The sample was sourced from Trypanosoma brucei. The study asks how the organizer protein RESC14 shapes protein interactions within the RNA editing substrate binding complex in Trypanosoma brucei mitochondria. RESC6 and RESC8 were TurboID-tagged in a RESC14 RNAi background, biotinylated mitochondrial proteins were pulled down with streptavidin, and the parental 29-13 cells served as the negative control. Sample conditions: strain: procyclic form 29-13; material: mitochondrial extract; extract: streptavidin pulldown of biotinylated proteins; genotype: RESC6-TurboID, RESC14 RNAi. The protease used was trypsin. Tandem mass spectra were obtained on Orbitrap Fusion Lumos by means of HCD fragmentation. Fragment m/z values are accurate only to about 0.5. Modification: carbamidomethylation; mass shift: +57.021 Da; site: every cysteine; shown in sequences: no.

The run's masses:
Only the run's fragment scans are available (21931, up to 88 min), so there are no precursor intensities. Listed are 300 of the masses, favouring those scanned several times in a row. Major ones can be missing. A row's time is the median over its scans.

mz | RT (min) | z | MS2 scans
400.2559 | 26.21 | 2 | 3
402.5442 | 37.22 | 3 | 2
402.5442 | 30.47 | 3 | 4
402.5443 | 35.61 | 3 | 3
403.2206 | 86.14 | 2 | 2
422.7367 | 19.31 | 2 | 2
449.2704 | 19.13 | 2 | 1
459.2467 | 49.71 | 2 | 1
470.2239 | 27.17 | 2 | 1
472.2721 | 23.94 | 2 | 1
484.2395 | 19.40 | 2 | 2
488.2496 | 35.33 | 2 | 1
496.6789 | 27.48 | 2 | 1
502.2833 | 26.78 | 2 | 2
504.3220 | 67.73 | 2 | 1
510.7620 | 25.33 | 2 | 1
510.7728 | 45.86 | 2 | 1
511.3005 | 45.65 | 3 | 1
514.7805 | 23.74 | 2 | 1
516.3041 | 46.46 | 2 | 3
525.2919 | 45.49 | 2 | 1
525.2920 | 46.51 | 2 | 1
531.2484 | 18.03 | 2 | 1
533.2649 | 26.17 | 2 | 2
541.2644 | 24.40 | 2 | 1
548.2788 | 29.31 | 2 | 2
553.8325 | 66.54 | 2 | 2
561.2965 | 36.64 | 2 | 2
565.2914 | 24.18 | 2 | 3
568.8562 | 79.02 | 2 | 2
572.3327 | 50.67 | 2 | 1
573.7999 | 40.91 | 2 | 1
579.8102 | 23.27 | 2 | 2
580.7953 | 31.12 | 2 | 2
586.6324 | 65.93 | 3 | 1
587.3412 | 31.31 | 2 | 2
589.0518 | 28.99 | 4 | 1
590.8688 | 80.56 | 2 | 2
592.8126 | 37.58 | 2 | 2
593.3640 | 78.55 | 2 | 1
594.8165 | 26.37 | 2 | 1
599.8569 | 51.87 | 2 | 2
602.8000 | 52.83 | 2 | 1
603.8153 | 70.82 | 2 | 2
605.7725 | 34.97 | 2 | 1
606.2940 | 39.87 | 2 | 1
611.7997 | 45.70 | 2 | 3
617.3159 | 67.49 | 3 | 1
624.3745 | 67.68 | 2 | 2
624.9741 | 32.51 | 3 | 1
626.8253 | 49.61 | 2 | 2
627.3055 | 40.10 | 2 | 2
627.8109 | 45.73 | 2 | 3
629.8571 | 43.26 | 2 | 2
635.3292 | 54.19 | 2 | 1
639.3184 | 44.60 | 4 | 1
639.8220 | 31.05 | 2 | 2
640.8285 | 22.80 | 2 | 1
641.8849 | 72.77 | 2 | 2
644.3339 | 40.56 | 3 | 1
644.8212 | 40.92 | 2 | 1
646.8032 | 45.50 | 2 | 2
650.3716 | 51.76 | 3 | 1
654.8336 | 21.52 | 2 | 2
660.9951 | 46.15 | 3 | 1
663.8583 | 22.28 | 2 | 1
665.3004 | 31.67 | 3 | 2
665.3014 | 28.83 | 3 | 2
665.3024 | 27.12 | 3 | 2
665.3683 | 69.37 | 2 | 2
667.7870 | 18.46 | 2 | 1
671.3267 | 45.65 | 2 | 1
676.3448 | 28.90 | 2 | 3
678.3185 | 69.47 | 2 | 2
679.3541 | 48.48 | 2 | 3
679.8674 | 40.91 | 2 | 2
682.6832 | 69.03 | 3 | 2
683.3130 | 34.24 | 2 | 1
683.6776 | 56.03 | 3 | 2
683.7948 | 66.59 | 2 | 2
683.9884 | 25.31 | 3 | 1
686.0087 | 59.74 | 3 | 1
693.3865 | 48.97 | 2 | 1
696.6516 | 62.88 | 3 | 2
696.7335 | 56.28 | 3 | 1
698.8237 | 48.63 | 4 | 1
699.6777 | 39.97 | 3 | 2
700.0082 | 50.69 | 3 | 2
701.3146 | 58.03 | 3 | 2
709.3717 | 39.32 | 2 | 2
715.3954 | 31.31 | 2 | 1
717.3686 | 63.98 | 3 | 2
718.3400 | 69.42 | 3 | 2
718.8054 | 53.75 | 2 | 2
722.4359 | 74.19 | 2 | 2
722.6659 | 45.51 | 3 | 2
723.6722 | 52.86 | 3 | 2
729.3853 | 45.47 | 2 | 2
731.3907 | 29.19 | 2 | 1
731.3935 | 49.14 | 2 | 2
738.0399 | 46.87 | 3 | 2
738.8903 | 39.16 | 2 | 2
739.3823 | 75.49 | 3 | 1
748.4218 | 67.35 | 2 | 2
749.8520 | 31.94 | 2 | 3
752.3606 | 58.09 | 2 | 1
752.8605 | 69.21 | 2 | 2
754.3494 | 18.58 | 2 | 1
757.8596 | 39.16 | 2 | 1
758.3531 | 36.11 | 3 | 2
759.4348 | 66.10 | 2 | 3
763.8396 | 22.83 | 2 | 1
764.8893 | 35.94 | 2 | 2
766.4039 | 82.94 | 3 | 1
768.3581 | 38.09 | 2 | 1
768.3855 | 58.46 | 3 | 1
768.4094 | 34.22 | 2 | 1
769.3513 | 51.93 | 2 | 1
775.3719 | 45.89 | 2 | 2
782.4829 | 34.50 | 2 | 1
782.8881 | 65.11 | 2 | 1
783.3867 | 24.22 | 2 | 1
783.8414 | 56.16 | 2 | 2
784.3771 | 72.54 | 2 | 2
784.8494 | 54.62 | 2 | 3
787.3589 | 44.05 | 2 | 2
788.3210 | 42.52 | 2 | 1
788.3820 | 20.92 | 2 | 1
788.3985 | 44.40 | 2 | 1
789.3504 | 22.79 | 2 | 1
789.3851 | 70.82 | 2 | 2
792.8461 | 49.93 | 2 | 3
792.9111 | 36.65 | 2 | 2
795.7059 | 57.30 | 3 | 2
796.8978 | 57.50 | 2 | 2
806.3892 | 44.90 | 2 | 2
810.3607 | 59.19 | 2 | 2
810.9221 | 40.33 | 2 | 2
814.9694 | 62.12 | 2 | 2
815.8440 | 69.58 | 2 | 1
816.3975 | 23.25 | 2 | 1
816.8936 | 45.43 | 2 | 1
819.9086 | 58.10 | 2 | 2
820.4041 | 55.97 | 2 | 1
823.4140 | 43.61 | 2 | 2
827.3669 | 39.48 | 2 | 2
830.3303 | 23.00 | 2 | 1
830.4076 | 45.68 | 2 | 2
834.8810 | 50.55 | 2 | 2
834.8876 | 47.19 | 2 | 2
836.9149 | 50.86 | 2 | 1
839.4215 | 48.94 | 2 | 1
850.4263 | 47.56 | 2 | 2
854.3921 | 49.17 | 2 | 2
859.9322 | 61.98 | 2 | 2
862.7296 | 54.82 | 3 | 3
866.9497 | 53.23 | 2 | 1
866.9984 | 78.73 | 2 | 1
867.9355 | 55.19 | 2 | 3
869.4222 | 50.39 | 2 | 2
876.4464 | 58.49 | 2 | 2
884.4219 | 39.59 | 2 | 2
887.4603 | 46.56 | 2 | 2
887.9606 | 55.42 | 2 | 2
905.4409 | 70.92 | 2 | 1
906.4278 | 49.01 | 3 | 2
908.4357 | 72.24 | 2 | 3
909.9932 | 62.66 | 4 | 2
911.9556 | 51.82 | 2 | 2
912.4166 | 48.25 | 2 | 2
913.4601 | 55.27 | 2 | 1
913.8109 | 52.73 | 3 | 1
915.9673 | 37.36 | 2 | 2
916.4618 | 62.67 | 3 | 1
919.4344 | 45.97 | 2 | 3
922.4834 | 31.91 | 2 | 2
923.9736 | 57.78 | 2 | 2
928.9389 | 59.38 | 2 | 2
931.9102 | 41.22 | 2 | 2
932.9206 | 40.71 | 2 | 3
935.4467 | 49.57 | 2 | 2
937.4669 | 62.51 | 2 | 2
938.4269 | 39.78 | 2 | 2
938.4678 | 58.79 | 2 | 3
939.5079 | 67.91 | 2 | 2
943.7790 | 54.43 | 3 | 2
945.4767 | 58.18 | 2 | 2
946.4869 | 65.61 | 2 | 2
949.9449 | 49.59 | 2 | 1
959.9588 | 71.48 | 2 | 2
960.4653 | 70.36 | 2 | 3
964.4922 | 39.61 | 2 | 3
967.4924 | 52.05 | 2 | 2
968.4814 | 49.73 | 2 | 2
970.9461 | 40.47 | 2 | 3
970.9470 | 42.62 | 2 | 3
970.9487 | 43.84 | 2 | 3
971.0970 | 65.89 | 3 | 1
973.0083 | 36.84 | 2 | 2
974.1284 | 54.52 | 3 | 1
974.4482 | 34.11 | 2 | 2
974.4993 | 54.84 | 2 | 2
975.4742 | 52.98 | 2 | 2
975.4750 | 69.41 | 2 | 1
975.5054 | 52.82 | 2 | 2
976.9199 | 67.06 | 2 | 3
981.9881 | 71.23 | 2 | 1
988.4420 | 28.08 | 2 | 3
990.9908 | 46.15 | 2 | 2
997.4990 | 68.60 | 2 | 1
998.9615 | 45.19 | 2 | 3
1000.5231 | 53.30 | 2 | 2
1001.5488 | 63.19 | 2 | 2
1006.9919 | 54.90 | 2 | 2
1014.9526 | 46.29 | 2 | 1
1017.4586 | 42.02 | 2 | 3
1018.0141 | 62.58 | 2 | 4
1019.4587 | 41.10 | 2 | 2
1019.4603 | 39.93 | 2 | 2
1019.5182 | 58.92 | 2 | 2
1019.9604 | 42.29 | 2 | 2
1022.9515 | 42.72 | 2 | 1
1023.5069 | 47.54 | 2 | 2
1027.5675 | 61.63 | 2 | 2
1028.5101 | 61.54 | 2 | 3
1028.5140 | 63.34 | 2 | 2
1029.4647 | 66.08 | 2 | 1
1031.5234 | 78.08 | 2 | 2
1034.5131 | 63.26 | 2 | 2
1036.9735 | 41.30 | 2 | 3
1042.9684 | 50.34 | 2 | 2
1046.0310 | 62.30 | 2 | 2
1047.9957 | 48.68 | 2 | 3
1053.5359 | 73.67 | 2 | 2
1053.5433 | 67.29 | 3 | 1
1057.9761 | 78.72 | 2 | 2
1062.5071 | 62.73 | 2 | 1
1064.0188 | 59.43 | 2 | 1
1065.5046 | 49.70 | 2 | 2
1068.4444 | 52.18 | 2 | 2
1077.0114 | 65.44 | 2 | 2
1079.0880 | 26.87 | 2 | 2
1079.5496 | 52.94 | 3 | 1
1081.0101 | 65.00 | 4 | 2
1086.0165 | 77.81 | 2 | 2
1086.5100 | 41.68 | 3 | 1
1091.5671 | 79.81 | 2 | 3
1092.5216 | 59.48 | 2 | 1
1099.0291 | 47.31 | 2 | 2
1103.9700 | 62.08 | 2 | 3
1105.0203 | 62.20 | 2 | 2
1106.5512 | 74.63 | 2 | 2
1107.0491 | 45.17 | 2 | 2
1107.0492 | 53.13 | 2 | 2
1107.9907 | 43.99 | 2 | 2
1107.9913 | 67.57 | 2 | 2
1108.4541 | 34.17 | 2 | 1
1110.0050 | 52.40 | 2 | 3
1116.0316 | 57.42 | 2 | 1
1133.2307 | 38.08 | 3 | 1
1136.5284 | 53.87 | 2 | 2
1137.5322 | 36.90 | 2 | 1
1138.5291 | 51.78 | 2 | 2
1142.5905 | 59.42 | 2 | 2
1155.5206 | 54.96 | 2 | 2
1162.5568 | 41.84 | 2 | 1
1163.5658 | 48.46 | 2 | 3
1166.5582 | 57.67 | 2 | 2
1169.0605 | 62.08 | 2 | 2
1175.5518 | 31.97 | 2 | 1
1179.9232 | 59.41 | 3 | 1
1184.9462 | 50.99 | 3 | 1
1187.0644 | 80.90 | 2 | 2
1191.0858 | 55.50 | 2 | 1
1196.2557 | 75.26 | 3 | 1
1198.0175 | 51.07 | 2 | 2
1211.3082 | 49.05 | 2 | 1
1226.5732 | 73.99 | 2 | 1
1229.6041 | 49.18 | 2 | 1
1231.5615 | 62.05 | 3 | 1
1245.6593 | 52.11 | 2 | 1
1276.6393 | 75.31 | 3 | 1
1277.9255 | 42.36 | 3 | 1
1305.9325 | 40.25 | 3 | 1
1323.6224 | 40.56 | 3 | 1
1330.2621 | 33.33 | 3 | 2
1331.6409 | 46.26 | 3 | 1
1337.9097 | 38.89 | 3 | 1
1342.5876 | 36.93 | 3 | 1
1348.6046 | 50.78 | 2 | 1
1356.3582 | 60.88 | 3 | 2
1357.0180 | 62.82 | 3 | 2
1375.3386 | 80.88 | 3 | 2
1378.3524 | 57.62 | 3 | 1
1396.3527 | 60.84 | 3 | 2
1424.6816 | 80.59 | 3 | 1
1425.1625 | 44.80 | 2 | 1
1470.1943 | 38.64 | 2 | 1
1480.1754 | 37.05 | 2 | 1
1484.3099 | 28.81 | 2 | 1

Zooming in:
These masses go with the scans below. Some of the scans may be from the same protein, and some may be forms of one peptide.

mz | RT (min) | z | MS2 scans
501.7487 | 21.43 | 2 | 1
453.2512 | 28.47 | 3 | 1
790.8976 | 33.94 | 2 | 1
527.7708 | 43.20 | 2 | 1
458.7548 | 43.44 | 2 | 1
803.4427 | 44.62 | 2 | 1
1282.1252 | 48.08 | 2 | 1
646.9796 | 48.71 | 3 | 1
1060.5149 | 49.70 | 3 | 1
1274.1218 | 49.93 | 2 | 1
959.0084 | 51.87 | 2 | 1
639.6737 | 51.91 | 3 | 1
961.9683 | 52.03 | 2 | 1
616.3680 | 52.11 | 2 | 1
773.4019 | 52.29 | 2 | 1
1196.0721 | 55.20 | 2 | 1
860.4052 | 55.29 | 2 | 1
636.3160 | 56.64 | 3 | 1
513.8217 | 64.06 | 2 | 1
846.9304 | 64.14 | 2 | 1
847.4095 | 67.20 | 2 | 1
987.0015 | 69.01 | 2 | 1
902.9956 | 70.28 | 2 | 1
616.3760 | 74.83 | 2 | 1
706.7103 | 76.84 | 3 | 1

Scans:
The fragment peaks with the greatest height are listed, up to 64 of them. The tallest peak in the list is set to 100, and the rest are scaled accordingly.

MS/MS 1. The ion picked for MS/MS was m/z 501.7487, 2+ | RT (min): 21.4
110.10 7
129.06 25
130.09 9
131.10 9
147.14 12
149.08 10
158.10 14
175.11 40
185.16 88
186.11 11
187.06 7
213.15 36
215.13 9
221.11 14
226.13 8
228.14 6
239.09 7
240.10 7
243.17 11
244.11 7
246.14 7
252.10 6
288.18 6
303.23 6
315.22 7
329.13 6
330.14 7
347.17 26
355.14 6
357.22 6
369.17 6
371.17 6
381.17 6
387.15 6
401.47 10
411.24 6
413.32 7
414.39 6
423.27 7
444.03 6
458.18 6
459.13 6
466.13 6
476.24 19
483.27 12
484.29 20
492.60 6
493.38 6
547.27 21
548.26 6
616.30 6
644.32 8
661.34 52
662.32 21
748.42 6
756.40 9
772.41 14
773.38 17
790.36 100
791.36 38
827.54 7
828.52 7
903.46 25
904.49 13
Assignment: EQEALEQR, 60%; else PLAECQQR selected as M+1, 15%
More than one sequence is compatible with the scan.
Protein: Uncharacterized protein (Tb10.70.7180, Q38CE3), if the peptide is right
Matched peaks for the leading candidate: 158.10 y1-NH3 | 175.11 y1 | 240.10 b2-H2O | 303.23 y2 | 369.17 b3-H2O | 387.15 b3 | 458.18 b4 | 616.30 y5 | 828.52 b7

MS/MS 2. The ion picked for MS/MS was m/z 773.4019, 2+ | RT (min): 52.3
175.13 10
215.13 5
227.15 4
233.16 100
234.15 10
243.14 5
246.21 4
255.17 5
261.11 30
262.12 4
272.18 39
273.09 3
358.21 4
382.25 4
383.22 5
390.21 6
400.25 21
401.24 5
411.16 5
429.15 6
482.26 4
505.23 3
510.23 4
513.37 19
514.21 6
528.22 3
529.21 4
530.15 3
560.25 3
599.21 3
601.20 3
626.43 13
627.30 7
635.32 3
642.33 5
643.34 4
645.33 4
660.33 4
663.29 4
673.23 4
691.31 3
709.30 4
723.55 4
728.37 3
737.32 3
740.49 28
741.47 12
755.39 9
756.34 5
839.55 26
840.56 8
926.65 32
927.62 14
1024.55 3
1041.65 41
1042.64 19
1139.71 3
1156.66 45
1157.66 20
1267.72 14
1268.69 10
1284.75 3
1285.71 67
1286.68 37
Assignment: FIEDN[Deamidated]SVNLLQPR, 60%; else FIEDNSVN[Deamidated]LLQPR, 30%
The site of the modification is ambiguous.
Protein: 3-methylcrotonyl-CoA carboxylase, putative (Tb08.10K10.840, Q57YQ4)
Matched peaks for the leading candidate: 175.13 y1 | 233.16 a2 | 243.14 b2-H2O | 255.17 y2-NH3 | 261.11 b2 | 272.18 y2 | 382.25 y3-H2O | 383.22 y3-NH3 | 390.21 b3 | 400.25 y3 | 401.24 y3 isotope | 505.23 b4 | 513.37 y4 | 514.21 y4 isotope | 626.43 y5 | 627.30 y5 isotope | 723.55 y6-NH3 | 740.49 y6 | 741.47 y6 isotope | 839.55 y7 | 840.56 y7 isotope | 926.65 y8 | 927.62 y8 isotope | 1024.55 y9-NH3 | 1041.65 y9 | 1042.64 y9 isotope | 1139.71 y10-NH3 | 1156.66 y10 | 1157.66 y10 isotope | 1267.72 y11-H2O | 1285.71 y11 | 1286.68 y11 isotope

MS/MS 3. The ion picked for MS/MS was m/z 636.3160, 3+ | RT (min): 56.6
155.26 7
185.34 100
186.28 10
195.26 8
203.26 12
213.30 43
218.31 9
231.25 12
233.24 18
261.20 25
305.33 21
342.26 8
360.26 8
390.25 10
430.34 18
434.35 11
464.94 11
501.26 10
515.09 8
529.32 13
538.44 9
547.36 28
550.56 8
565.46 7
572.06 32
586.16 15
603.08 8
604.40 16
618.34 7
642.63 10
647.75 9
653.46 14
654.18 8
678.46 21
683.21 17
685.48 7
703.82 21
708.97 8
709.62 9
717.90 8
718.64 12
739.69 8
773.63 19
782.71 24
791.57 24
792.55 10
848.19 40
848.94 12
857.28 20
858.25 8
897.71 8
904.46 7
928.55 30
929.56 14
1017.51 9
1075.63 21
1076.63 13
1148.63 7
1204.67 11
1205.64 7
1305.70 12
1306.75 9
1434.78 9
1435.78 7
Assignment: IVMEETEFHLMLESAK, 99%
Protein: 3-methylcrotonyl-CoA carboxylase, putative (Tb08.10K10.840, Q57YQ4)
Matched peaks: 185.34 a2 | 195.26 b2-H2O | 213.30 b2 | 218.31 y2 | 305.33 y3 | 434.35 y4 | 464.94 y8 2+ | 529.32 y5-H2O or y9-H2O 2+ | 538.44 y9 2+ | 547.36 y5 | 603.08 y10 2+ | 653.46 y11 2+ | 678.46 y6 | 685.48 b6-H2O | 708.97 y12-H2O 2+ | 717.90 y12 2+ | 773.63 y13-H2O 2+ or y7-H2O | 782.71 y13 2+ | 791.57 y7 | 792.55 y7 isotope | 848.19 y14 2+ | 897.71 y15 2+ | 928.55 y8 | 929.56 y8 isotope | 1075.63 y9 | 1076.63 y9 isotope | 1204.67 y10 | 1205.64 y10 isotope | 1305.70 y11 | 1306.75 y11 isotope | 1434.78 y12 | 1435.78 y12 isotope

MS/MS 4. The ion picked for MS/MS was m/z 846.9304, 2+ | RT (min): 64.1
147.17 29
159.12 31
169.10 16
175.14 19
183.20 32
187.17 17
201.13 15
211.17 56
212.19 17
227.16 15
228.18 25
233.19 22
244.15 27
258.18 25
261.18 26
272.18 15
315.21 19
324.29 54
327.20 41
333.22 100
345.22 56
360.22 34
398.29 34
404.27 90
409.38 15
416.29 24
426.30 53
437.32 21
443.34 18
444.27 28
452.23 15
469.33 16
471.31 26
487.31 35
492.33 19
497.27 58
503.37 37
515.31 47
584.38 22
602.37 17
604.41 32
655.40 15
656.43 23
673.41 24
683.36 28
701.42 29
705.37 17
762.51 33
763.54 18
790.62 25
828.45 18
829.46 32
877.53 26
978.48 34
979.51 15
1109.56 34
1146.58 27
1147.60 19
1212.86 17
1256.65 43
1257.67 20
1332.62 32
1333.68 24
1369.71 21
Assignment: IPLLFMTN[Deamidated]GGGVSEEK, 95%
Protein: Uncharacterized protein (Tb09.211.1880, Q38DW6)
Matched peaks: 147.17 y1 | 183.20 a2 | 211.17 b2 | 258.18 y2-H2O | 324.29 b3 | 409.38 a4 | 437.32 b4 | 492.33 y4 | 584.38 b5 | 705.37 y7 | 762.51 y8 | 763.54 y8 isotope | 790.62 y15 2+ | 877.53 y9 | 978.48 y10 | 979.51 y10 isotope | 1109.56 y11 | 1256.65 y12 | 1257.67 y12 isotope | 1369.71 y13

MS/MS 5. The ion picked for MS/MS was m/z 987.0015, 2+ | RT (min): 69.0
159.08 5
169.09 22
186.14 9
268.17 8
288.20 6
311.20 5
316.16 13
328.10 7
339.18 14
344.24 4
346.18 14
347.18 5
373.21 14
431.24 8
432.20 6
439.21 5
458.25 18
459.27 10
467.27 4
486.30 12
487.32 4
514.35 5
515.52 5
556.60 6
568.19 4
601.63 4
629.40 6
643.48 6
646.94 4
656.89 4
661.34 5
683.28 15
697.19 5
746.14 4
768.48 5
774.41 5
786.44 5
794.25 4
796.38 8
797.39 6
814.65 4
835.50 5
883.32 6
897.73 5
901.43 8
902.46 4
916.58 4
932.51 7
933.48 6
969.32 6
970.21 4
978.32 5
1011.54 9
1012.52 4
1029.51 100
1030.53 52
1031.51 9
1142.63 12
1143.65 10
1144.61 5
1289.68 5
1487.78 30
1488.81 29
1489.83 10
Assignment: GLPAFPTFIPPEDEDLSK, 99%
Protein: Large ribosomal subunit protein uL3m (Tb03.5L5.850, Q580R4)
Matched peaks: 268.17 b3 | 311.20 a4 | 339.18 b4 | 458.25 a5 | 486.30 b5 | 487.32 b5 isotope | 835.50 y7 | 916.58 a9 | 932.51 y8 | 1011.54 y9-H2O | 1029.51 y9 | 1030.53 y9 isotope | 1142.63 y10 | 1143.65 y10 isotope | 1289.68 y11 | 1487.78 y13 | 1488.81 y13 isotope

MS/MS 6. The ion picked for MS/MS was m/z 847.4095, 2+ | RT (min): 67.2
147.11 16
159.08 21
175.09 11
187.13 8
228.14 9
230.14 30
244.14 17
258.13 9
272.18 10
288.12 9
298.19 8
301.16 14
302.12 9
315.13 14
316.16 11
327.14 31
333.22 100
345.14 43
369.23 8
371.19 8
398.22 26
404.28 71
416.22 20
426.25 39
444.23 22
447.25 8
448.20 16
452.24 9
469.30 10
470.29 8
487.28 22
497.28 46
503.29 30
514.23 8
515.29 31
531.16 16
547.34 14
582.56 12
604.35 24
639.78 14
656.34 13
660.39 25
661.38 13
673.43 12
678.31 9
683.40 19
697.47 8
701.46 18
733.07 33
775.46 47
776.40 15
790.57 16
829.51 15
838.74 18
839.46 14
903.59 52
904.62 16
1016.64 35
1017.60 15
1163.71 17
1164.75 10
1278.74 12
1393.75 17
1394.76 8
Assignment: NDADDFLKDLVDSAR, 99%
Protein: Methyltransferase type 11 domain-containing protein (Tb09.211.4450, Q38D66)
Matched peaks: 175.09 y1 | 228.14 y2-H2O | 230.14 b2 | 301.16 b3 | 333.22 y3 | 398.22 b4-H2O | 416.22 b4 | 448.20 y4 | 503.29 a5 | 514.23 b5-NH3 | 531.16 b5 | 547.34 y5 | 582.56 y10 2+ | 660.39 y6 | 661.38 y6 isotope | 678.31 b6 | 697.47 y12 2+ | 733.07 y13 2+ | 775.46 y7 | 776.40 y7 isotope | 790.57 y14 2+ | 838.74 precursor-H2O 2+ | 903.59 y8 | 904.62 y8 isotope | 1016.64 y9 | 1017.60 y9 isotope | 1163.71 y10 | 1164.75 y10 isotope | 1278.74 y11 | 1393.75 y12 | 1394.76 y12 isotope

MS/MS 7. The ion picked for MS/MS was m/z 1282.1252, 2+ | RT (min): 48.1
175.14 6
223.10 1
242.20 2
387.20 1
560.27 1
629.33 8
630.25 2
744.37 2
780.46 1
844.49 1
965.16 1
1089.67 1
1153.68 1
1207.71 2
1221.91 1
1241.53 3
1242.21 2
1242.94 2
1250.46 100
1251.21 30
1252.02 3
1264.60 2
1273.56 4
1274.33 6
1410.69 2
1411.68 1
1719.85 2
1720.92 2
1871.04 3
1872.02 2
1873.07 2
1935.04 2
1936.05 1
Assignment: RIM[Oxidation]EAAGVPIVPGYYGEDQNPDR, 90%
Protein: 3-methylcrotonyl-CoA carboxylase, putative (Tb08.10K10.840, Q57YQ4)
Matched peaks: 175.14 y1 | 242.20 a2 | 387.20 y3 | 629.33 y5 | 630.25 y5 isotope | 744.37 y6 | 844.49 b8 | 1153.68 b11 | 1935.04 b18 | 1936.05 b18 isotope

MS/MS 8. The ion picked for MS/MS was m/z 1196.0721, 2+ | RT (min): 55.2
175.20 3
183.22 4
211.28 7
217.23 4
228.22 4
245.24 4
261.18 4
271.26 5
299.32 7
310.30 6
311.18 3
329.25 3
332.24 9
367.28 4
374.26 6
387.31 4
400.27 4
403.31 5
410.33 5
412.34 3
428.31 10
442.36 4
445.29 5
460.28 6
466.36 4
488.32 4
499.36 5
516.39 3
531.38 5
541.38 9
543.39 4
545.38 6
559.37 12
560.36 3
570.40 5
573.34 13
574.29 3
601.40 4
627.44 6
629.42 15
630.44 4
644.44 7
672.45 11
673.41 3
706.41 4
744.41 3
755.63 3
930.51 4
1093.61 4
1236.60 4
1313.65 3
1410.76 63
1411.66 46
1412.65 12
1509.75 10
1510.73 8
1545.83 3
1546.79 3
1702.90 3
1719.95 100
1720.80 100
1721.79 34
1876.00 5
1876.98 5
Against scan 7, the neutral mass is about 172.11 Da lighter. Recurring here: scan 7's y1, y3, y5 and y6. Shifted by that mass: that scan's b8 to 672.45 (b7 here).
Assignment: IMEAAGVPIVPGYYGEDQNPDR, 99%
Protein: 3-methylcrotonyl-CoA carboxylase, putative (Tb08.10K10.840, Q57YQ4)
Matched peaks: 175.20 y1 | 217.23 a2 | 228.22 b2-NH3 | 245.24 b2 | 374.26 b3 | 387.31 y3 | 428.31 b4-NH3 | 445.29 b4 | 488.32 a5 | 499.36 b5-NH3 | 516.39 b5 | 545.38 a6 | 573.34 b6 | 574.29 b6 isotope | 629.42 y5 | 630.44 y5 isotope | 644.44 a7 | 672.45 b7 | 673.41 b7 isotope | 744.41 y6 | 755.63 y13 2+ | 930.51 y8 | 1093.61 y9 | 1313.65 y11 | 1410.76 y12 | 1411.66 y12 isotope | 1509.75 y13 | 1510.73 y13 isotope | 1702.90 y15-NH3 | 1719.95 y15 | 1720.80 y15 isotope | 1876.00 y17 | 1876.98 y17 isotope

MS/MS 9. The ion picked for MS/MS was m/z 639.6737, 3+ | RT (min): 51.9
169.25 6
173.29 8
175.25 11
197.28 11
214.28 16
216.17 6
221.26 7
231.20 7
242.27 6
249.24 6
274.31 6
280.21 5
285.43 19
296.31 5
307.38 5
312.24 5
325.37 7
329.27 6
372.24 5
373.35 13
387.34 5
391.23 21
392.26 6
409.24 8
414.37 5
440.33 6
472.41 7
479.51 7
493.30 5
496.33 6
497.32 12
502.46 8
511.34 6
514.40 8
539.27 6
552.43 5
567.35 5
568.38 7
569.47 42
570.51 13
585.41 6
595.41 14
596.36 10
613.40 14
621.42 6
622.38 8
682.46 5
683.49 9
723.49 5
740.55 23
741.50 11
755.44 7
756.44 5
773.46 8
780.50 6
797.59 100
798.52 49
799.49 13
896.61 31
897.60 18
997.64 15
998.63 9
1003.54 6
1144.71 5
Assignment: QISQGVCFTVGGNPVVVR, 99%
Protein: 3-methylcrotonyl-CoA carboxylase, putative (Tb08.10K10.840, Q57YQ4)
Matched peaks: 175.25 y1 | 214.28 a2 | 242.27 b2 | 274.31 y2 | 285.43 y5 2+ | 312.24 b3-NH3 | 329.27 b3 | 373.35 y3 | 472.41 y4 | 496.33 b5-H2O | 497.32 b5-NH3 | 502.46 b9-H2O 2+ | 511.34 b9 2+ | 514.40 b5 | 569.47 y5 | 570.51 y5 isotope | 585.41 a6 | 595.41 b6-H2O | 613.40 b6 | 683.49 y6 | 740.55 y7 | 741.50 y7 isotope | 755.44 b7-H2O | 773.46 b7 | 780.50 y8-NH3 | 797.59 y8 | 798.52 y8 isotope | 896.61 y9 | 897.60 y9 isotope | 997.64 y10 | 998.63 y10 isotope | 1003.54 b9-H2O | 1144.71 y11

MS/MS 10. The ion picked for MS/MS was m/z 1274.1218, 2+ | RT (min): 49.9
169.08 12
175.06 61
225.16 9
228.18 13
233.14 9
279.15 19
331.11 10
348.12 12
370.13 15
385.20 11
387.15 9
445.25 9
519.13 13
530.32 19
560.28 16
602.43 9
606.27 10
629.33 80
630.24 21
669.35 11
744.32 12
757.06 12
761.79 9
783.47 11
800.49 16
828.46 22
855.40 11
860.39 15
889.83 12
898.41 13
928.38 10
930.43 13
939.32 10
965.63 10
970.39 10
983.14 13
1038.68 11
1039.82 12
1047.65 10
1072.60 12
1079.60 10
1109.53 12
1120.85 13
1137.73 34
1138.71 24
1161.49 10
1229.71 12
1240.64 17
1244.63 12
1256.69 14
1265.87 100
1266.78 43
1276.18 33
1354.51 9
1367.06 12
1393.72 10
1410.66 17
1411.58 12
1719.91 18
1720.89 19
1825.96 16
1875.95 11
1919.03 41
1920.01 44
Compared with scan 7, the neutral mass is about 16.01 Da lighter. The peaks in common include that scan's y1, y3, y5 and y6. Shifted by that mass: that scan's b8 to 828.46, b11 to 1137.73, b18 to 1919.03.
Assignment: RIMEAAGVPIVPGYYGEDQNPDR, 99%
Protein: 3-methylcrotonyl-CoA carboxylase, putative (Tb08.10K10.840, Q57YQ4)
Matched peaks: 175.06 y1 | 370.13 y3-NH3 | 387.15 y3 | 530.32 b4 | 629.33 y5 | 630.24 y5 isotope | 744.32 y6 | 800.49 a8 | 828.46 b8 | 855.40 y7-H2O | 860.39 y15 2+ | 930.43 y8 | 1038.68 b10 | 1137.73 b11 | 1138.71 b11 isotope | 1256.69 y10 | 1410.66 y12 | 1411.58 y12 isotope | 1719.91 y15 | 1720.89 y15 isotope | 1875.95 y17 | 1919.03 b18 | 1920.01 b18 isotope

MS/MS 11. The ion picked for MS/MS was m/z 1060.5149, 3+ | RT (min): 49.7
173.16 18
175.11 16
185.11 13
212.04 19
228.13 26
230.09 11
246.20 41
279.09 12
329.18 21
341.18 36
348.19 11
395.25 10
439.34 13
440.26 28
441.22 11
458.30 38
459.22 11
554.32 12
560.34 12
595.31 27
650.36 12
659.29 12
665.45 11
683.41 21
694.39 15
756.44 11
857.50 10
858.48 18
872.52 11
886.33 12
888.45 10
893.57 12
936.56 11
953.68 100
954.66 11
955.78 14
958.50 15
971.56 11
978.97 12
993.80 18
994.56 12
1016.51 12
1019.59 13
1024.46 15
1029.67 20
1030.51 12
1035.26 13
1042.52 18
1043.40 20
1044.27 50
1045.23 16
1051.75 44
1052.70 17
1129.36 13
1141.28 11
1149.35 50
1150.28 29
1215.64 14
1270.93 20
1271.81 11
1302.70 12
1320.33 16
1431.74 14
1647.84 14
Assignment: SLPNEVNEPLPTLQSEESGEATYVHPDAR, 99%
Protein: Pteridine transporter, putative (Tb10.6k15.1350, Q38A66)
Matched peaks: 173.16 a2 | 175.11 y1 | 228.13 y2-H2O | 246.20 y2 | 395.25 b4-NH3 | 440.26 y4-H2O | 458.30 y4 | 459.22 y4 isotope | 595.31 y5 | 694.39 y6 | 857.50 y7 | 888.45 y16 2+ | 958.50 y8 | 1029.67 y9 | 1030.51 y9 isotope | 1044.27 y19 2+ | 1149.35 y21 2+ | 1215.64 y11 | 1270.93 y23 2+ | 1302.70 y12 | 1320.33 y24 2+ | 1431.74 y13 | 1647.84 y15

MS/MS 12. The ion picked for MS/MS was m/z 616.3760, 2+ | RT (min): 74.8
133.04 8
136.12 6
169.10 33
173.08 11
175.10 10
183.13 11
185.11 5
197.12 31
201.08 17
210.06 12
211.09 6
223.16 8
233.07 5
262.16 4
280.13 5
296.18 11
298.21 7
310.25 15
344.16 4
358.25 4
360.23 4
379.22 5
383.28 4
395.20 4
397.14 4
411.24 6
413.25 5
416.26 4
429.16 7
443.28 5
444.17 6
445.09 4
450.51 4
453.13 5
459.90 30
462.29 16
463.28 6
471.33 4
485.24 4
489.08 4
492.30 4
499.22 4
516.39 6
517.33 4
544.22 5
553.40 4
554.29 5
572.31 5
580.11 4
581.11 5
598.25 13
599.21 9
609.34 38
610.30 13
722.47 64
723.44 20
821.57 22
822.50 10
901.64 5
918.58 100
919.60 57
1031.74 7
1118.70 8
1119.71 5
Assignment: LSLPVLFSLSR, 99%
Protein: Trypanosoma Tc-38 (p38) protein domain-containing protein (Tb11.02.5740, Q384N1)
Matched peaks: 173.08 a2 | 175.10 y1 | 183.13 b2-H2O | 201.08 b2 | 262.16 y2 | 296.18 b3-H2O | 358.25 y3-NH3 | 383.28 a4 | 459.90 y8 2+ | 462.29 y4 | 463.28 y4 isotope | 492.30 b5-H2O | 516.39 y9 2+ | 609.34 y5 | 610.30 y5 isotope | 722.47 y6 | 723.44 y6 isotope | 821.57 y7 | 822.50 y7 isotope | 901.64 y8-NH3 | 918.58 y8 | 919.60 y8 isotope | 1031.74 y9 | 1118.70 y10 | 1119.71 y10 isotope

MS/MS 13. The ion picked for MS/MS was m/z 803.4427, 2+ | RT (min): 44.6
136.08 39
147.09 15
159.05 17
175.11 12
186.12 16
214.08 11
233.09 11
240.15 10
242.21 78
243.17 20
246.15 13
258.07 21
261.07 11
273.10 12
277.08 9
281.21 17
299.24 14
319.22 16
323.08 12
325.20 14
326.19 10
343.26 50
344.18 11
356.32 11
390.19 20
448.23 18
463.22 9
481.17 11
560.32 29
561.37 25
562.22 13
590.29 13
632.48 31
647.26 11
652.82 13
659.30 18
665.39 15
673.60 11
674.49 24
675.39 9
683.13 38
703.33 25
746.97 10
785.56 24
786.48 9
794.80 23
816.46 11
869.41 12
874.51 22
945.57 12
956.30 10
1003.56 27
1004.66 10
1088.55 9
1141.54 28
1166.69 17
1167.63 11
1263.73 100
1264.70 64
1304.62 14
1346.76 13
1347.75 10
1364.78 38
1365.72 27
Assignment: LKTPYEAELIETAK, 99%
Protein: Fructose-bisphosphate aldolase, glycosomal (ALD, P07752)
Matched peaks: 136.08 Imm-Y | 147.09 y1 | 242.21 b2 | 319.22 y3 | 325.20 b3-H2O | 343.26 b3 | 448.23 y4 | 561.37 y5 | 632.48 y11 2+ | 674.49 y6 | 675.39 y6 isotope | 683.13 y12 2+ | 746.97 y13 2+ | 874.51 y8 | 1003.56 y9 | 1004.66 y9 isotope | 1166.69 y10 | 1167.63 y10 isotope | 1263.73 y11 | 1264.70 y11 isotope | 1364.78 y12 | 1365.72 y12 isotope

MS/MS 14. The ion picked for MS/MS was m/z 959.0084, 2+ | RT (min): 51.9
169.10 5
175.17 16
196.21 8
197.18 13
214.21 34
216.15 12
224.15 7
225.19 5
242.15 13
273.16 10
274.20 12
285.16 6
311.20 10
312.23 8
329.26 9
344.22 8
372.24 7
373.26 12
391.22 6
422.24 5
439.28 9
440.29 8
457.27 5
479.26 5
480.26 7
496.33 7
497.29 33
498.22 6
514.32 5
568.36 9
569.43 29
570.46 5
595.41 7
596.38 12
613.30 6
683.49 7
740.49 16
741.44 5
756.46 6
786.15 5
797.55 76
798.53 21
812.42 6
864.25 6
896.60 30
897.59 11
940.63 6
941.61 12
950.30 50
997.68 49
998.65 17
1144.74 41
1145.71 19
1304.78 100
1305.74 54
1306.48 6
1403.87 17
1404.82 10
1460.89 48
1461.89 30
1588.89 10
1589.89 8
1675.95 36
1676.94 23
Same neutral mass as scan 9, at another charge and at about the same time. The peaks in common include scan 9's y3, y5, y6, y7, y8, y9, y10 and y11.
Assignment: QISQGVCFTVGGNPVVVR, 99%
Protein: 3-methylcrotonyl-CoA carboxylase, putative (Tb08.10K10.840, Q57YQ4)
Matched peaks: 175.17 y1 | 214.21 a2 | 224.15 b2-H2O | 242.15 b2 | 274.20 y2 | 311.20 b3-H2O | 329.26 b3 | 373.26 y3 | 439.28 b4-H2O | 457.27 b4 | 496.33 b5-H2O | 497.29 b5-NH3 | 498.22 b5-NH3 isotope | 514.32 b5 | 569.43 y5 | 570.46 y5 isotope | 595.41 b6-H2O | 596.38 b6-NH3 | 613.30 b6 | 683.49 y6 | 740.49 y7 | 741.44 y7 isotope | 756.46 b7-NH3 | 786.15 y15-H2O 2+ | 797.55 y8 | 798.53 y8 isotope | 896.60 y9 | 897.59 y9 isotope | 950.30 precursor-H2O 2+ | 997.68 y10 | 998.65 y10 isotope | 1144.74 y11 | 1145.71 y11 isotope | 1304.78 y12 | 1305.74 y12 isotope | 1403.87 y13 | 1404.82 y13 isotope | 1460.89 y14 | 1461.89 y14 isotope | 1588.89 y15 | 1589.89 y15 isotope | 1675.95 y16 | 1676.94 y16 isotope

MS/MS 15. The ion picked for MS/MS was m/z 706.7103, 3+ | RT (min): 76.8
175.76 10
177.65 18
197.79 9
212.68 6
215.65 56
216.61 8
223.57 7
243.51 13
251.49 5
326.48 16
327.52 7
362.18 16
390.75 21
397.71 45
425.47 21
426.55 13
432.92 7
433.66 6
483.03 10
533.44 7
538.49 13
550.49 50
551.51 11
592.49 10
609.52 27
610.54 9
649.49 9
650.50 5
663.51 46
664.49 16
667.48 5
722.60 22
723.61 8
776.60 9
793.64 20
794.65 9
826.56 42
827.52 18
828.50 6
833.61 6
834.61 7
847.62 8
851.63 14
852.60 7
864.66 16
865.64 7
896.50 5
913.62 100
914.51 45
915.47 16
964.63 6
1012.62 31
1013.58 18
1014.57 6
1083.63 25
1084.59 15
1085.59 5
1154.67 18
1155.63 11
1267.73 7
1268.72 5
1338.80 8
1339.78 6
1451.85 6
Assignment: EIPNNVLALAAVSYLCSQR, 99%
Protein: 3-methylcrotonyl-CoA carboxylase, putative (Tb08.10K10.840, Q57YQ4)
Matched peaks: 483.03 b9 2+ | 550.49 y4 | 551.51 y4 isotope | 649.49 b6-H2O | 663.51 y5 | 664.49 y5 isotope | 667.48 b6 | 826.56 y6 | 827.52 y6 isotope | 834.61 b8-NH3 | 851.63 b8 | 852.60 b8 isotope | 896.50 y7-NH3 | 913.62 y7 | 914.51 y7 isotope | 964.63 b9 | 1012.62 y8 | 1013.58 y8 isotope | 1083.63 y9 | 1084.59 y9 isotope | 1154.67 y10 | 1155.63 y10 isotope | 1267.73 y11 | 1268.72 y11 isotope | 1338.80 y12 | 1339.78 y12 isotope | 1451.85 y13

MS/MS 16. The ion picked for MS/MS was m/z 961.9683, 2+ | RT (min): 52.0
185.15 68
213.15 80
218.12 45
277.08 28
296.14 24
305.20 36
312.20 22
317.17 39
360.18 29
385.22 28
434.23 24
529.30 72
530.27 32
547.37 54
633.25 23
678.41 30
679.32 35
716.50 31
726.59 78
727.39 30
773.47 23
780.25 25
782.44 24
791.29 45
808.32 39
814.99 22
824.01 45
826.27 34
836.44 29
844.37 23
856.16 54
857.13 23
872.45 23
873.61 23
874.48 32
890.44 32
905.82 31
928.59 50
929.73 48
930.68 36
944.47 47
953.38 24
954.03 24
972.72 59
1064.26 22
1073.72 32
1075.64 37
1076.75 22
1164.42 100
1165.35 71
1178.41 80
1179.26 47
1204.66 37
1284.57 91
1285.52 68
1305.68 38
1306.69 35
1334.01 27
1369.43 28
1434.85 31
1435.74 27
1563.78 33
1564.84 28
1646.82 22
Compared with scan 3, this peptide measures about 16.00 Da heavier. Recurring here: scan 3's y5, y6, y8, y9, y10, y11, y12 and y13 2+. Shifted by that mass, divided by the ion's charge: that scan's y14 2+ to 856.16.
Assignment: IVM[Oxidation]EETEFHLMLESAK, 99%
Protein: 3-methylcrotonyl-CoA carboxylase, putative (Tb08.10K10.840, Q57YQ4)
Matched peaks: 185.15 a2 | 213.15 b2 | 218.12 y2 | 305.20 y3 | 360.18 b3 | 434.23 y4 | 547.37 y5 | 678.41 y6 | 773.47 y7-H2O | 782.44 y13 2+ | 856.16 y14 2+ | 928.59 y8 | 1075.64 y9 | 1076.75 y9 isotope | 1204.66 y10 | 1305.68 y11 | 1306.69 y11 isotope | 1434.85 y12 | 1435.74 y12 isotope | 1563.78 y13 | 1564.84 y13 isotope

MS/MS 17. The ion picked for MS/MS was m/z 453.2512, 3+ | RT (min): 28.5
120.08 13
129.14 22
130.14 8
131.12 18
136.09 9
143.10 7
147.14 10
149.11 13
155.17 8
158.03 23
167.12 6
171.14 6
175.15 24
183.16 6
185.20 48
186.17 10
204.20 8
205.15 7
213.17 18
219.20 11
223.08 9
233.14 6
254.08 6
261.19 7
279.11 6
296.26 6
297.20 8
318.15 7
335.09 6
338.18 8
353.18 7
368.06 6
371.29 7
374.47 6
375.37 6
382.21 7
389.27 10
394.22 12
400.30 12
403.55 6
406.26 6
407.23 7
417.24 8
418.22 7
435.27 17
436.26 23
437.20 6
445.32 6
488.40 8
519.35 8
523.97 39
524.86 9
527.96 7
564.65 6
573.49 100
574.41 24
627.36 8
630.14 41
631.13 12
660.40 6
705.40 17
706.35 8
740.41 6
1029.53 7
Assignment: VLVANRGEIACR, 99%
Protein: 3-methylcrotonyl-CoA carboxylase, putative (Tb08.10K10.840, Q57YQ4)
Matched peaks: 158.03 y1-NH3 | 175.15 y1 | 185.20 a2 | 213.17 b2 | 335.09 y2 | 353.18 y6 2+ | 389.27 y3-NH3 | 406.26 y3 | 488.40 y8 2+ | 519.35 y4 | 523.97 y9 2+ | 573.49 y10 2+ | 630.14 y11 2+ | 705.40 y6 | 706.35 y6 isotope | 1029.53 y9-NH3

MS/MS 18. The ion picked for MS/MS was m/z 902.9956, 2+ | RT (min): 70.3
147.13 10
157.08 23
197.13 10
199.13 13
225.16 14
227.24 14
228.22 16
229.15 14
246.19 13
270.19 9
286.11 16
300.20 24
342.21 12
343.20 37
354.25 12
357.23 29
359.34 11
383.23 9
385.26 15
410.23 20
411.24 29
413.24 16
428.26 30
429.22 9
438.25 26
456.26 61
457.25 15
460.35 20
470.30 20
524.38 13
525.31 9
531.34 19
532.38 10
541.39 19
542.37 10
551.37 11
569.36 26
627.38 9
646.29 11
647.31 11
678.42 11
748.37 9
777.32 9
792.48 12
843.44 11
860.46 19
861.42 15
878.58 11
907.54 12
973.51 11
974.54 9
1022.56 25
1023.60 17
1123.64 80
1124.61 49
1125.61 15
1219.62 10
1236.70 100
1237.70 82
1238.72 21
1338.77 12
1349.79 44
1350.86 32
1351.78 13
Assignment: GVADLIITDDNFATIVK, 90%
Protein: Calcium motive p-type ATPase, putative (Tb09.244.2570, Q38CW7)
Matched peaks: 147.13 y1 | 157.08 b2 | 228.22 b3 or y2-H2O | 246.19 y2 | 343.20 b4 | 359.34 y3 | 428.26 a5 | 438.25 b5-H2O | 456.26 b5 | 457.25 b5 isotope | 460.35 y4 | 531.34 y5 | 541.39 a6 | 551.37 b6-H2O | 569.36 b6 | 678.42 y6 | 792.48 y7 | 907.54 y8 | 1022.56 y9 | 1023.60 y9 isotope | 1123.64 y10 | 1124.61 y10 isotope | 1219.62 y11-NH3 | 1236.70 y11 | 1237.70 y11 isotope | 1349.79 y12 | 1350.86 y12 isotope

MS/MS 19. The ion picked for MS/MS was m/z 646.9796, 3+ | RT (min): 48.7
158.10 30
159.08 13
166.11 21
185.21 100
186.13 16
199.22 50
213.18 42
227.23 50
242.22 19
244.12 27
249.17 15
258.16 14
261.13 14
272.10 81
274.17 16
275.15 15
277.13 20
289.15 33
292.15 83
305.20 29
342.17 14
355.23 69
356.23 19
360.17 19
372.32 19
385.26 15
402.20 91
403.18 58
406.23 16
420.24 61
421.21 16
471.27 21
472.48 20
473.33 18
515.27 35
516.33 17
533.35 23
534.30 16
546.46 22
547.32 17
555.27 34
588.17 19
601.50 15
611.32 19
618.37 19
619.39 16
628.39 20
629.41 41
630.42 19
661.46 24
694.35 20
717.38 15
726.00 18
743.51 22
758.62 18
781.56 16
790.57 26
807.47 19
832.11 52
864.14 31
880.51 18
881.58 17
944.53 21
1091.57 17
Relative to scan 16, this peptide measures about 15.99 Da heavier. Shared peaks include that scan's b2, b3 and y3. Shifted by that mass, divided by the ion's charge: that scan's y6 to 694.35, y8 to 944.53, y9 to 1091.57, y13 2+ to 790.57, y14 2+ to 864.14.
Assignment: IVM[Oxidation]EETEFHLM[Oxidation]LESAK, 99%
Protein: 3-methylcrotonyl-CoA carboxylase, putative (Tb08.10K10.840, Q57YQ4)
Matched peaks: 185.21 a2 | 213.18 b2 | 274.17 y5 2+ | 305.20 y3 | 342.17 b3-H2O | 360.17 b3 | 471.27 b4-H2O | 546.46 y9 2+ | 618.37 b5 | 661.46 y11 2+ | 694.35 y6 | 726.00 y12 2+ | 790.57 y13 2+ | 807.47 y7 | 864.14 y14 2+ | 944.53 y8 | 1091.57 y9

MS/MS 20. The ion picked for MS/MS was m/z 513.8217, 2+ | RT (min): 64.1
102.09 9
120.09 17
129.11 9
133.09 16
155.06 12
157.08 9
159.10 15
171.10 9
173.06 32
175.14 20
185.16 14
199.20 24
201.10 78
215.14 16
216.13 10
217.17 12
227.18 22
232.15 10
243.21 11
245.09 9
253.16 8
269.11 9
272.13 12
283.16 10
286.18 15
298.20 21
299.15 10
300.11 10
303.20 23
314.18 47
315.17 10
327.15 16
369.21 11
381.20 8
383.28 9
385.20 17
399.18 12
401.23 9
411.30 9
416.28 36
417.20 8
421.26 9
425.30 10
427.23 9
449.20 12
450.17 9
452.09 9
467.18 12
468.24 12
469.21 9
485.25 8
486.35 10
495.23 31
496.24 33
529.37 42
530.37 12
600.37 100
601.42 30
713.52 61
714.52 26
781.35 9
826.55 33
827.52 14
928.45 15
Assignment: AELLALLAGR, 99%
Protein: Uncharacterized protein (Tb11.02.4380, Q385B6)
Matched peaks: 157.08 y1-H2O | 173.06 a2 | 175.14 y1 | 201.10 b2 | 215.14 y2-NH3 | 232.15 y2 | 286.18 a3 or y3-NH3 | 303.20 y3 | 314.18 b3 | 399.18 a4 or y4-NH3 | 416.28 y4 | 417.20 y4 isotope | 427.23 b4 | 529.37 y5 | 530.37 y5 isotope | 600.37 y6 | 601.42 y6 isotope | 713.52 y7 | 714.52 y7 isotope | 826.55 y8 | 827.52 y8 isotope

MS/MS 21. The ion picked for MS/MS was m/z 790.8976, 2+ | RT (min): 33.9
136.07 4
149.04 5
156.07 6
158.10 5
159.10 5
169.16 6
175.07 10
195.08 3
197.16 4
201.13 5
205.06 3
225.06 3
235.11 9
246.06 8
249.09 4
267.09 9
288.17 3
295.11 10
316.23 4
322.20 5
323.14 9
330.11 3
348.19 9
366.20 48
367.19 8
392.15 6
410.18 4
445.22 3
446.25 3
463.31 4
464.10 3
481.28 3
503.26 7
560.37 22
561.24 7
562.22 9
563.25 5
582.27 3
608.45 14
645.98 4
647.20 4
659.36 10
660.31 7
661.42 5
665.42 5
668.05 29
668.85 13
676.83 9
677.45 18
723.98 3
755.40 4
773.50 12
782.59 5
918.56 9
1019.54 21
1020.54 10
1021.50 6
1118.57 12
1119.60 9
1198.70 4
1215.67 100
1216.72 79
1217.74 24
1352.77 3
Assignment: VEHPVTEQVCQVR, 99%
Protein: 3-methylcrotonyl-CoA carboxylase, putative (Tb08.10K10.840, Q57YQ4)
Matched peaks: 158.10 y1-NH3 | 175.07 y1 | 201.13 a2 | 348.19 b3-H2O | 366.20 b3 | 367.19 b3 isotope | 445.22 b4-H2O | 446.25 b4-NH3 | 463.31 b4 | 562.22 y4 or b5 | 608.45 y10 2+ | 668.05 y11-H2O 2+ | 676.83 y11 2+ | 918.56 y7 | 1019.54 y8 or b9 | 1118.57 y9 | 1119.60 y9 isotope | 1198.70 y10-NH3 | 1215.67 y10 | 1216.72 y10 isotope | 1352.77 y11

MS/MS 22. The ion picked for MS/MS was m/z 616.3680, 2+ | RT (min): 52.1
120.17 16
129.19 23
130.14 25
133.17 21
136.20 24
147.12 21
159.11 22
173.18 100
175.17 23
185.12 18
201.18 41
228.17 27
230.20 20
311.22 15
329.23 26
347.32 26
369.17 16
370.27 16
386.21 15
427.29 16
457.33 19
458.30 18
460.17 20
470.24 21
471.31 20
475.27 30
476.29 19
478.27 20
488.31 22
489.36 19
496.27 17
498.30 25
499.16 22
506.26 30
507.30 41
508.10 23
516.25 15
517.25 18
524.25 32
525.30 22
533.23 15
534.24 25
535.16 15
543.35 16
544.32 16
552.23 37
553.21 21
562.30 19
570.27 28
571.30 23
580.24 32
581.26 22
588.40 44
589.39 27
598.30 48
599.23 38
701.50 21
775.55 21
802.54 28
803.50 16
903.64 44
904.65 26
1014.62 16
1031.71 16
Assignment: SLQTTLIQSIK, 99%
Protein: Uncharacterized protein (Tb09.211.1360, Q38E19)
Matched peaks: 129.19 y1-H2O | 130.14 y1-NH3 | 147.12 y1 | 173.18 a2 | 201.18 b2 | 311.22 b3-H2O | 329.23 b3 | 347.32 y3 | 457.33 y4-H2O | 475.27 y4 | 588.40 y5 | 701.50 y6 | 802.54 y7 | 803.50 y7 isotope | 903.64 y8 | 904.65 y8 isotope | 1014.62 y9-NH3 | 1031.71 y9

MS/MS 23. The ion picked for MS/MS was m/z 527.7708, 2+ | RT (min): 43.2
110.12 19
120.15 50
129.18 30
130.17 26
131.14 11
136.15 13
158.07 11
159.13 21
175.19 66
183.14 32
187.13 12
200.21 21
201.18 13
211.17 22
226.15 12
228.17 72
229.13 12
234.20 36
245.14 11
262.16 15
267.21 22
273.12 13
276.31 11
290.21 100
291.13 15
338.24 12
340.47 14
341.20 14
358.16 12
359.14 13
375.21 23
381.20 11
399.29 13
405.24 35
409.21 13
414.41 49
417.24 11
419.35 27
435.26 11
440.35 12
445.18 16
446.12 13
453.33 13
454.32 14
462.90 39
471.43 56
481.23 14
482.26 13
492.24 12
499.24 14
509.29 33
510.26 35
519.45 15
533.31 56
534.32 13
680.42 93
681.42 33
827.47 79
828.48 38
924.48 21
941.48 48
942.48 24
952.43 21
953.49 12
Assignment: INFFKDDR, 99%
Protein: 3-methylcrotonyl-CoA carboxylase, putative (Tb08.10K10.840, Q57YQ4)
Matched peaks: 120.15 Imm-F | 175.19 y1 | 200.21 a2 | 211.17 b2-NH3 | 228.17 b2 | 267.21 y4 2+ | 290.21 y2 | 358.16 b3-NH3 | 375.21 b3 | 405.24 y3 | 414.41 y6 2+ | 471.43 y7 2+ | 533.31 y4 | 534.32 y4 isotope | 680.42 y5 | 681.42 y5 isotope | 827.47 y6 | 828.48 y6 isotope | 924.48 y7-NH3 | 941.48 y7 | 942.48 y7 isotope

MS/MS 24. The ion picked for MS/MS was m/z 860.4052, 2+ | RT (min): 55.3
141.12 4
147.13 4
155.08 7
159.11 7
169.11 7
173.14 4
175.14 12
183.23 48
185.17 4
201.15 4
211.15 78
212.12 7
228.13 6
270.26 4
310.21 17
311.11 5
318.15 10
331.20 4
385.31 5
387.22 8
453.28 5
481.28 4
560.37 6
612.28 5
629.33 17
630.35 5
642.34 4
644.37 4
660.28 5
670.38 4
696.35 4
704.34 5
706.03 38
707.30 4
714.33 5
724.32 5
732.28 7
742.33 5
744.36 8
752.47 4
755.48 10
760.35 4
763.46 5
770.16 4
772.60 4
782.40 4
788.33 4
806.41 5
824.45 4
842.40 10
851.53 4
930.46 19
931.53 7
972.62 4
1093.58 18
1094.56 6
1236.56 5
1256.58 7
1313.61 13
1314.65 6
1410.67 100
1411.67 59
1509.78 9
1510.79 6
Relative to scan 8, this peptide measures about 671.33 Da lighter. The peaks in common include that scan's y5, y6, y8, y9, y11, y12, y13 and y13 2+.
Assignment: PIVPGYYGEDQNPDR, 99%
Protein: 3-methylcrotonyl-CoA carboxylase, putative (Tb08.10K10.840, Q57YQ4)
Matched peaks: 175.14 y1 | 183.23 a2 | 211.15 b2 | 310.21 b3 | 387.22 y3 | 612.28 y5-NH3 | 629.33 y5 | 630.35 y5 isotope | 706.03 y12 2+ | 744.36 y6 | 755.48 y13 2+ | 851.53 precursor-H2O 2+ | 930.46 y8 | 931.53 y8 isotope | 1093.58 y9 | 1094.56 y9 isotope | 1256.58 y10 | 1313.61 y11 | 1314.65 y11 isotope | 1410.67 y12 | 1411.67 y12 isotope | 1509.78 y13 | 1510.79 y13 isotope

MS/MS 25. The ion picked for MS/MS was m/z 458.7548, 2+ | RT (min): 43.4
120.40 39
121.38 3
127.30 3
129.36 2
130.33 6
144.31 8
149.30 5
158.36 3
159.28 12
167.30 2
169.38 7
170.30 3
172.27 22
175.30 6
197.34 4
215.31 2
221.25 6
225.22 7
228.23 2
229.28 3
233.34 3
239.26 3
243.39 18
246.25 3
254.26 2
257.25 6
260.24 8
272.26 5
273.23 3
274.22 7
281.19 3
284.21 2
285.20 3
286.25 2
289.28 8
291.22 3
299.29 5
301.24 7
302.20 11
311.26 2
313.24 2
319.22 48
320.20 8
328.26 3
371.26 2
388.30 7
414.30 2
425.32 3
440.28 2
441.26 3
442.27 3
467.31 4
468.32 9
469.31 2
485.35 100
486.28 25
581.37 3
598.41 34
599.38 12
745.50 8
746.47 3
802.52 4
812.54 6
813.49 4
Assignment: NGFLPVGGR, 99%
Protein: 3-methylcrotonyl-CoA carboxylase, putative (Tb08.10K10.840, Q57YQ4)
Matched peaks: 172.27 b2 | 175.30 y1 | 243.39 y5 2+ | 289.28 y3 | 291.22 a3 | 301.24 b3-H2O | 302.20 b3-NH3 | 319.22 b3 | 371.26 y4-NH3 | 388.30 y4 | 414.30 b4-H2O | 468.32 y5-NH3 | 469.31 y5-NH3 isotope | 485.35 y5 | 486.28 y5 isotope | 581.37 y6-NH3 | 598.41 y6 | 599.38 y6 isotope | 745.50 y7 | 746.47 y7 isotope | 802.52 y8

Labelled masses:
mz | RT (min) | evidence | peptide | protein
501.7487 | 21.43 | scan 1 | EQEALEQR (uncertain) | Uncharacterized protein (Q38CE3), if the peptide is right
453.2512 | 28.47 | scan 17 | VLVANRGEIACR | Tb08.10K10.840
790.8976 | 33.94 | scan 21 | VEHPVTEQVCQVR | Tb08.10K10.840
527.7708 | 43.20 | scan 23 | INFFKDDR | Tb08.10K10.840
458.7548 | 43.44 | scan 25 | NGFLPVGGR | Tb08.10K10.840
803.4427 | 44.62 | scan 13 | LKTPYEAELIETAK | ALD
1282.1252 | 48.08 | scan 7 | RIM[Oxidation]EAAGVPIVPGYYGEDQNPDR | Tb08.10K10.840
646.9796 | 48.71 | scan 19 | IVM[Oxidation]EETEFHLM[Oxidation]LESAK | Tb08.10K10.840
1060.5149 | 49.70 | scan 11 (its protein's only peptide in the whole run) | SLPNEVNEPLPTLQSEESGEATYVHPDAR | Pteridine transporter, putative (Q38A66) (rests on one peptide)
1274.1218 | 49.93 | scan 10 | RIMEAAGVPIVPGYYGEDQNPDR | Tb08.10K10.840
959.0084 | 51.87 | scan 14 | QISQGVCFTVGGNPVVVR | Tb08.10K10.840
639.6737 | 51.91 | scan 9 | QISQGVCFTVGGNPVVVR | Tb08.10K10.840
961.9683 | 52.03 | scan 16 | IVM[Oxidation]EETEFHLMLESAK | Tb08.10K10.840
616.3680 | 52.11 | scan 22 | SLQTTLIQSIK | Uncharacterized protein (Q38E19)
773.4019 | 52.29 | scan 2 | FIEDN[Deamidated]SVNLLQPR (site uncertain) | Tb08.10K10.840
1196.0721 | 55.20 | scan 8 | IMEAAGVPIVPGYYGEDQNPDR | Tb08.10K10.840
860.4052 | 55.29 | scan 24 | PIVPGYYGEDQNPDR | Tb08.10K10.840
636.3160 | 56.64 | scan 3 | IVMEETEFHLMLESAK | Tb08.10K10.840
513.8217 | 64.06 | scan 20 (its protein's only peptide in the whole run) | AELLALLAGR | Uncharacterized protein (Q385B6) (rests on one peptide)
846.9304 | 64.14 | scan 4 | IPLLFMTN[Deamidated]GGGVSEEK | Uncharacterized protein (Q38DW6)
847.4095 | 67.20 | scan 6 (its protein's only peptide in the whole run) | NDADDFLKDLVDSAR | Methyltransferase type 11 domain-containing protein (Q38D66) (rests on one peptide)
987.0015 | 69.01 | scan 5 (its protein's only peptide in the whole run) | GLPAFPTFIPPEDEDLSK | Tb03.5L5.850 (rests on one peptide)
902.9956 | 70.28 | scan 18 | GVADLIITDDNFATIVK | Calcium motive p-type ATPase, putative (Q38CW7)
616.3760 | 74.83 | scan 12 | LSLPVLFSLSR | Trypanosoma Tc-38 (p38) protein domain-containing protein (Q384N1)
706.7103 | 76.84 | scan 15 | EIPNNVLALAAVSYLCSQR | Tb08.10K10.840

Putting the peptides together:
- Scans 2, 3, 7, 8, 9, 10, 14, 15, 16, 17, 19, 21, 23, 24 and 25: 11 peptides of 3-methylcrotonyl-CoA carboxylase, putative (Tb08.10K10.840, Q57YQ4). These scans cover residues 15-26, 131-153, 180-195, 199-206, 306-318, 362-370, 461-492 and 503-520 of its 678 residues.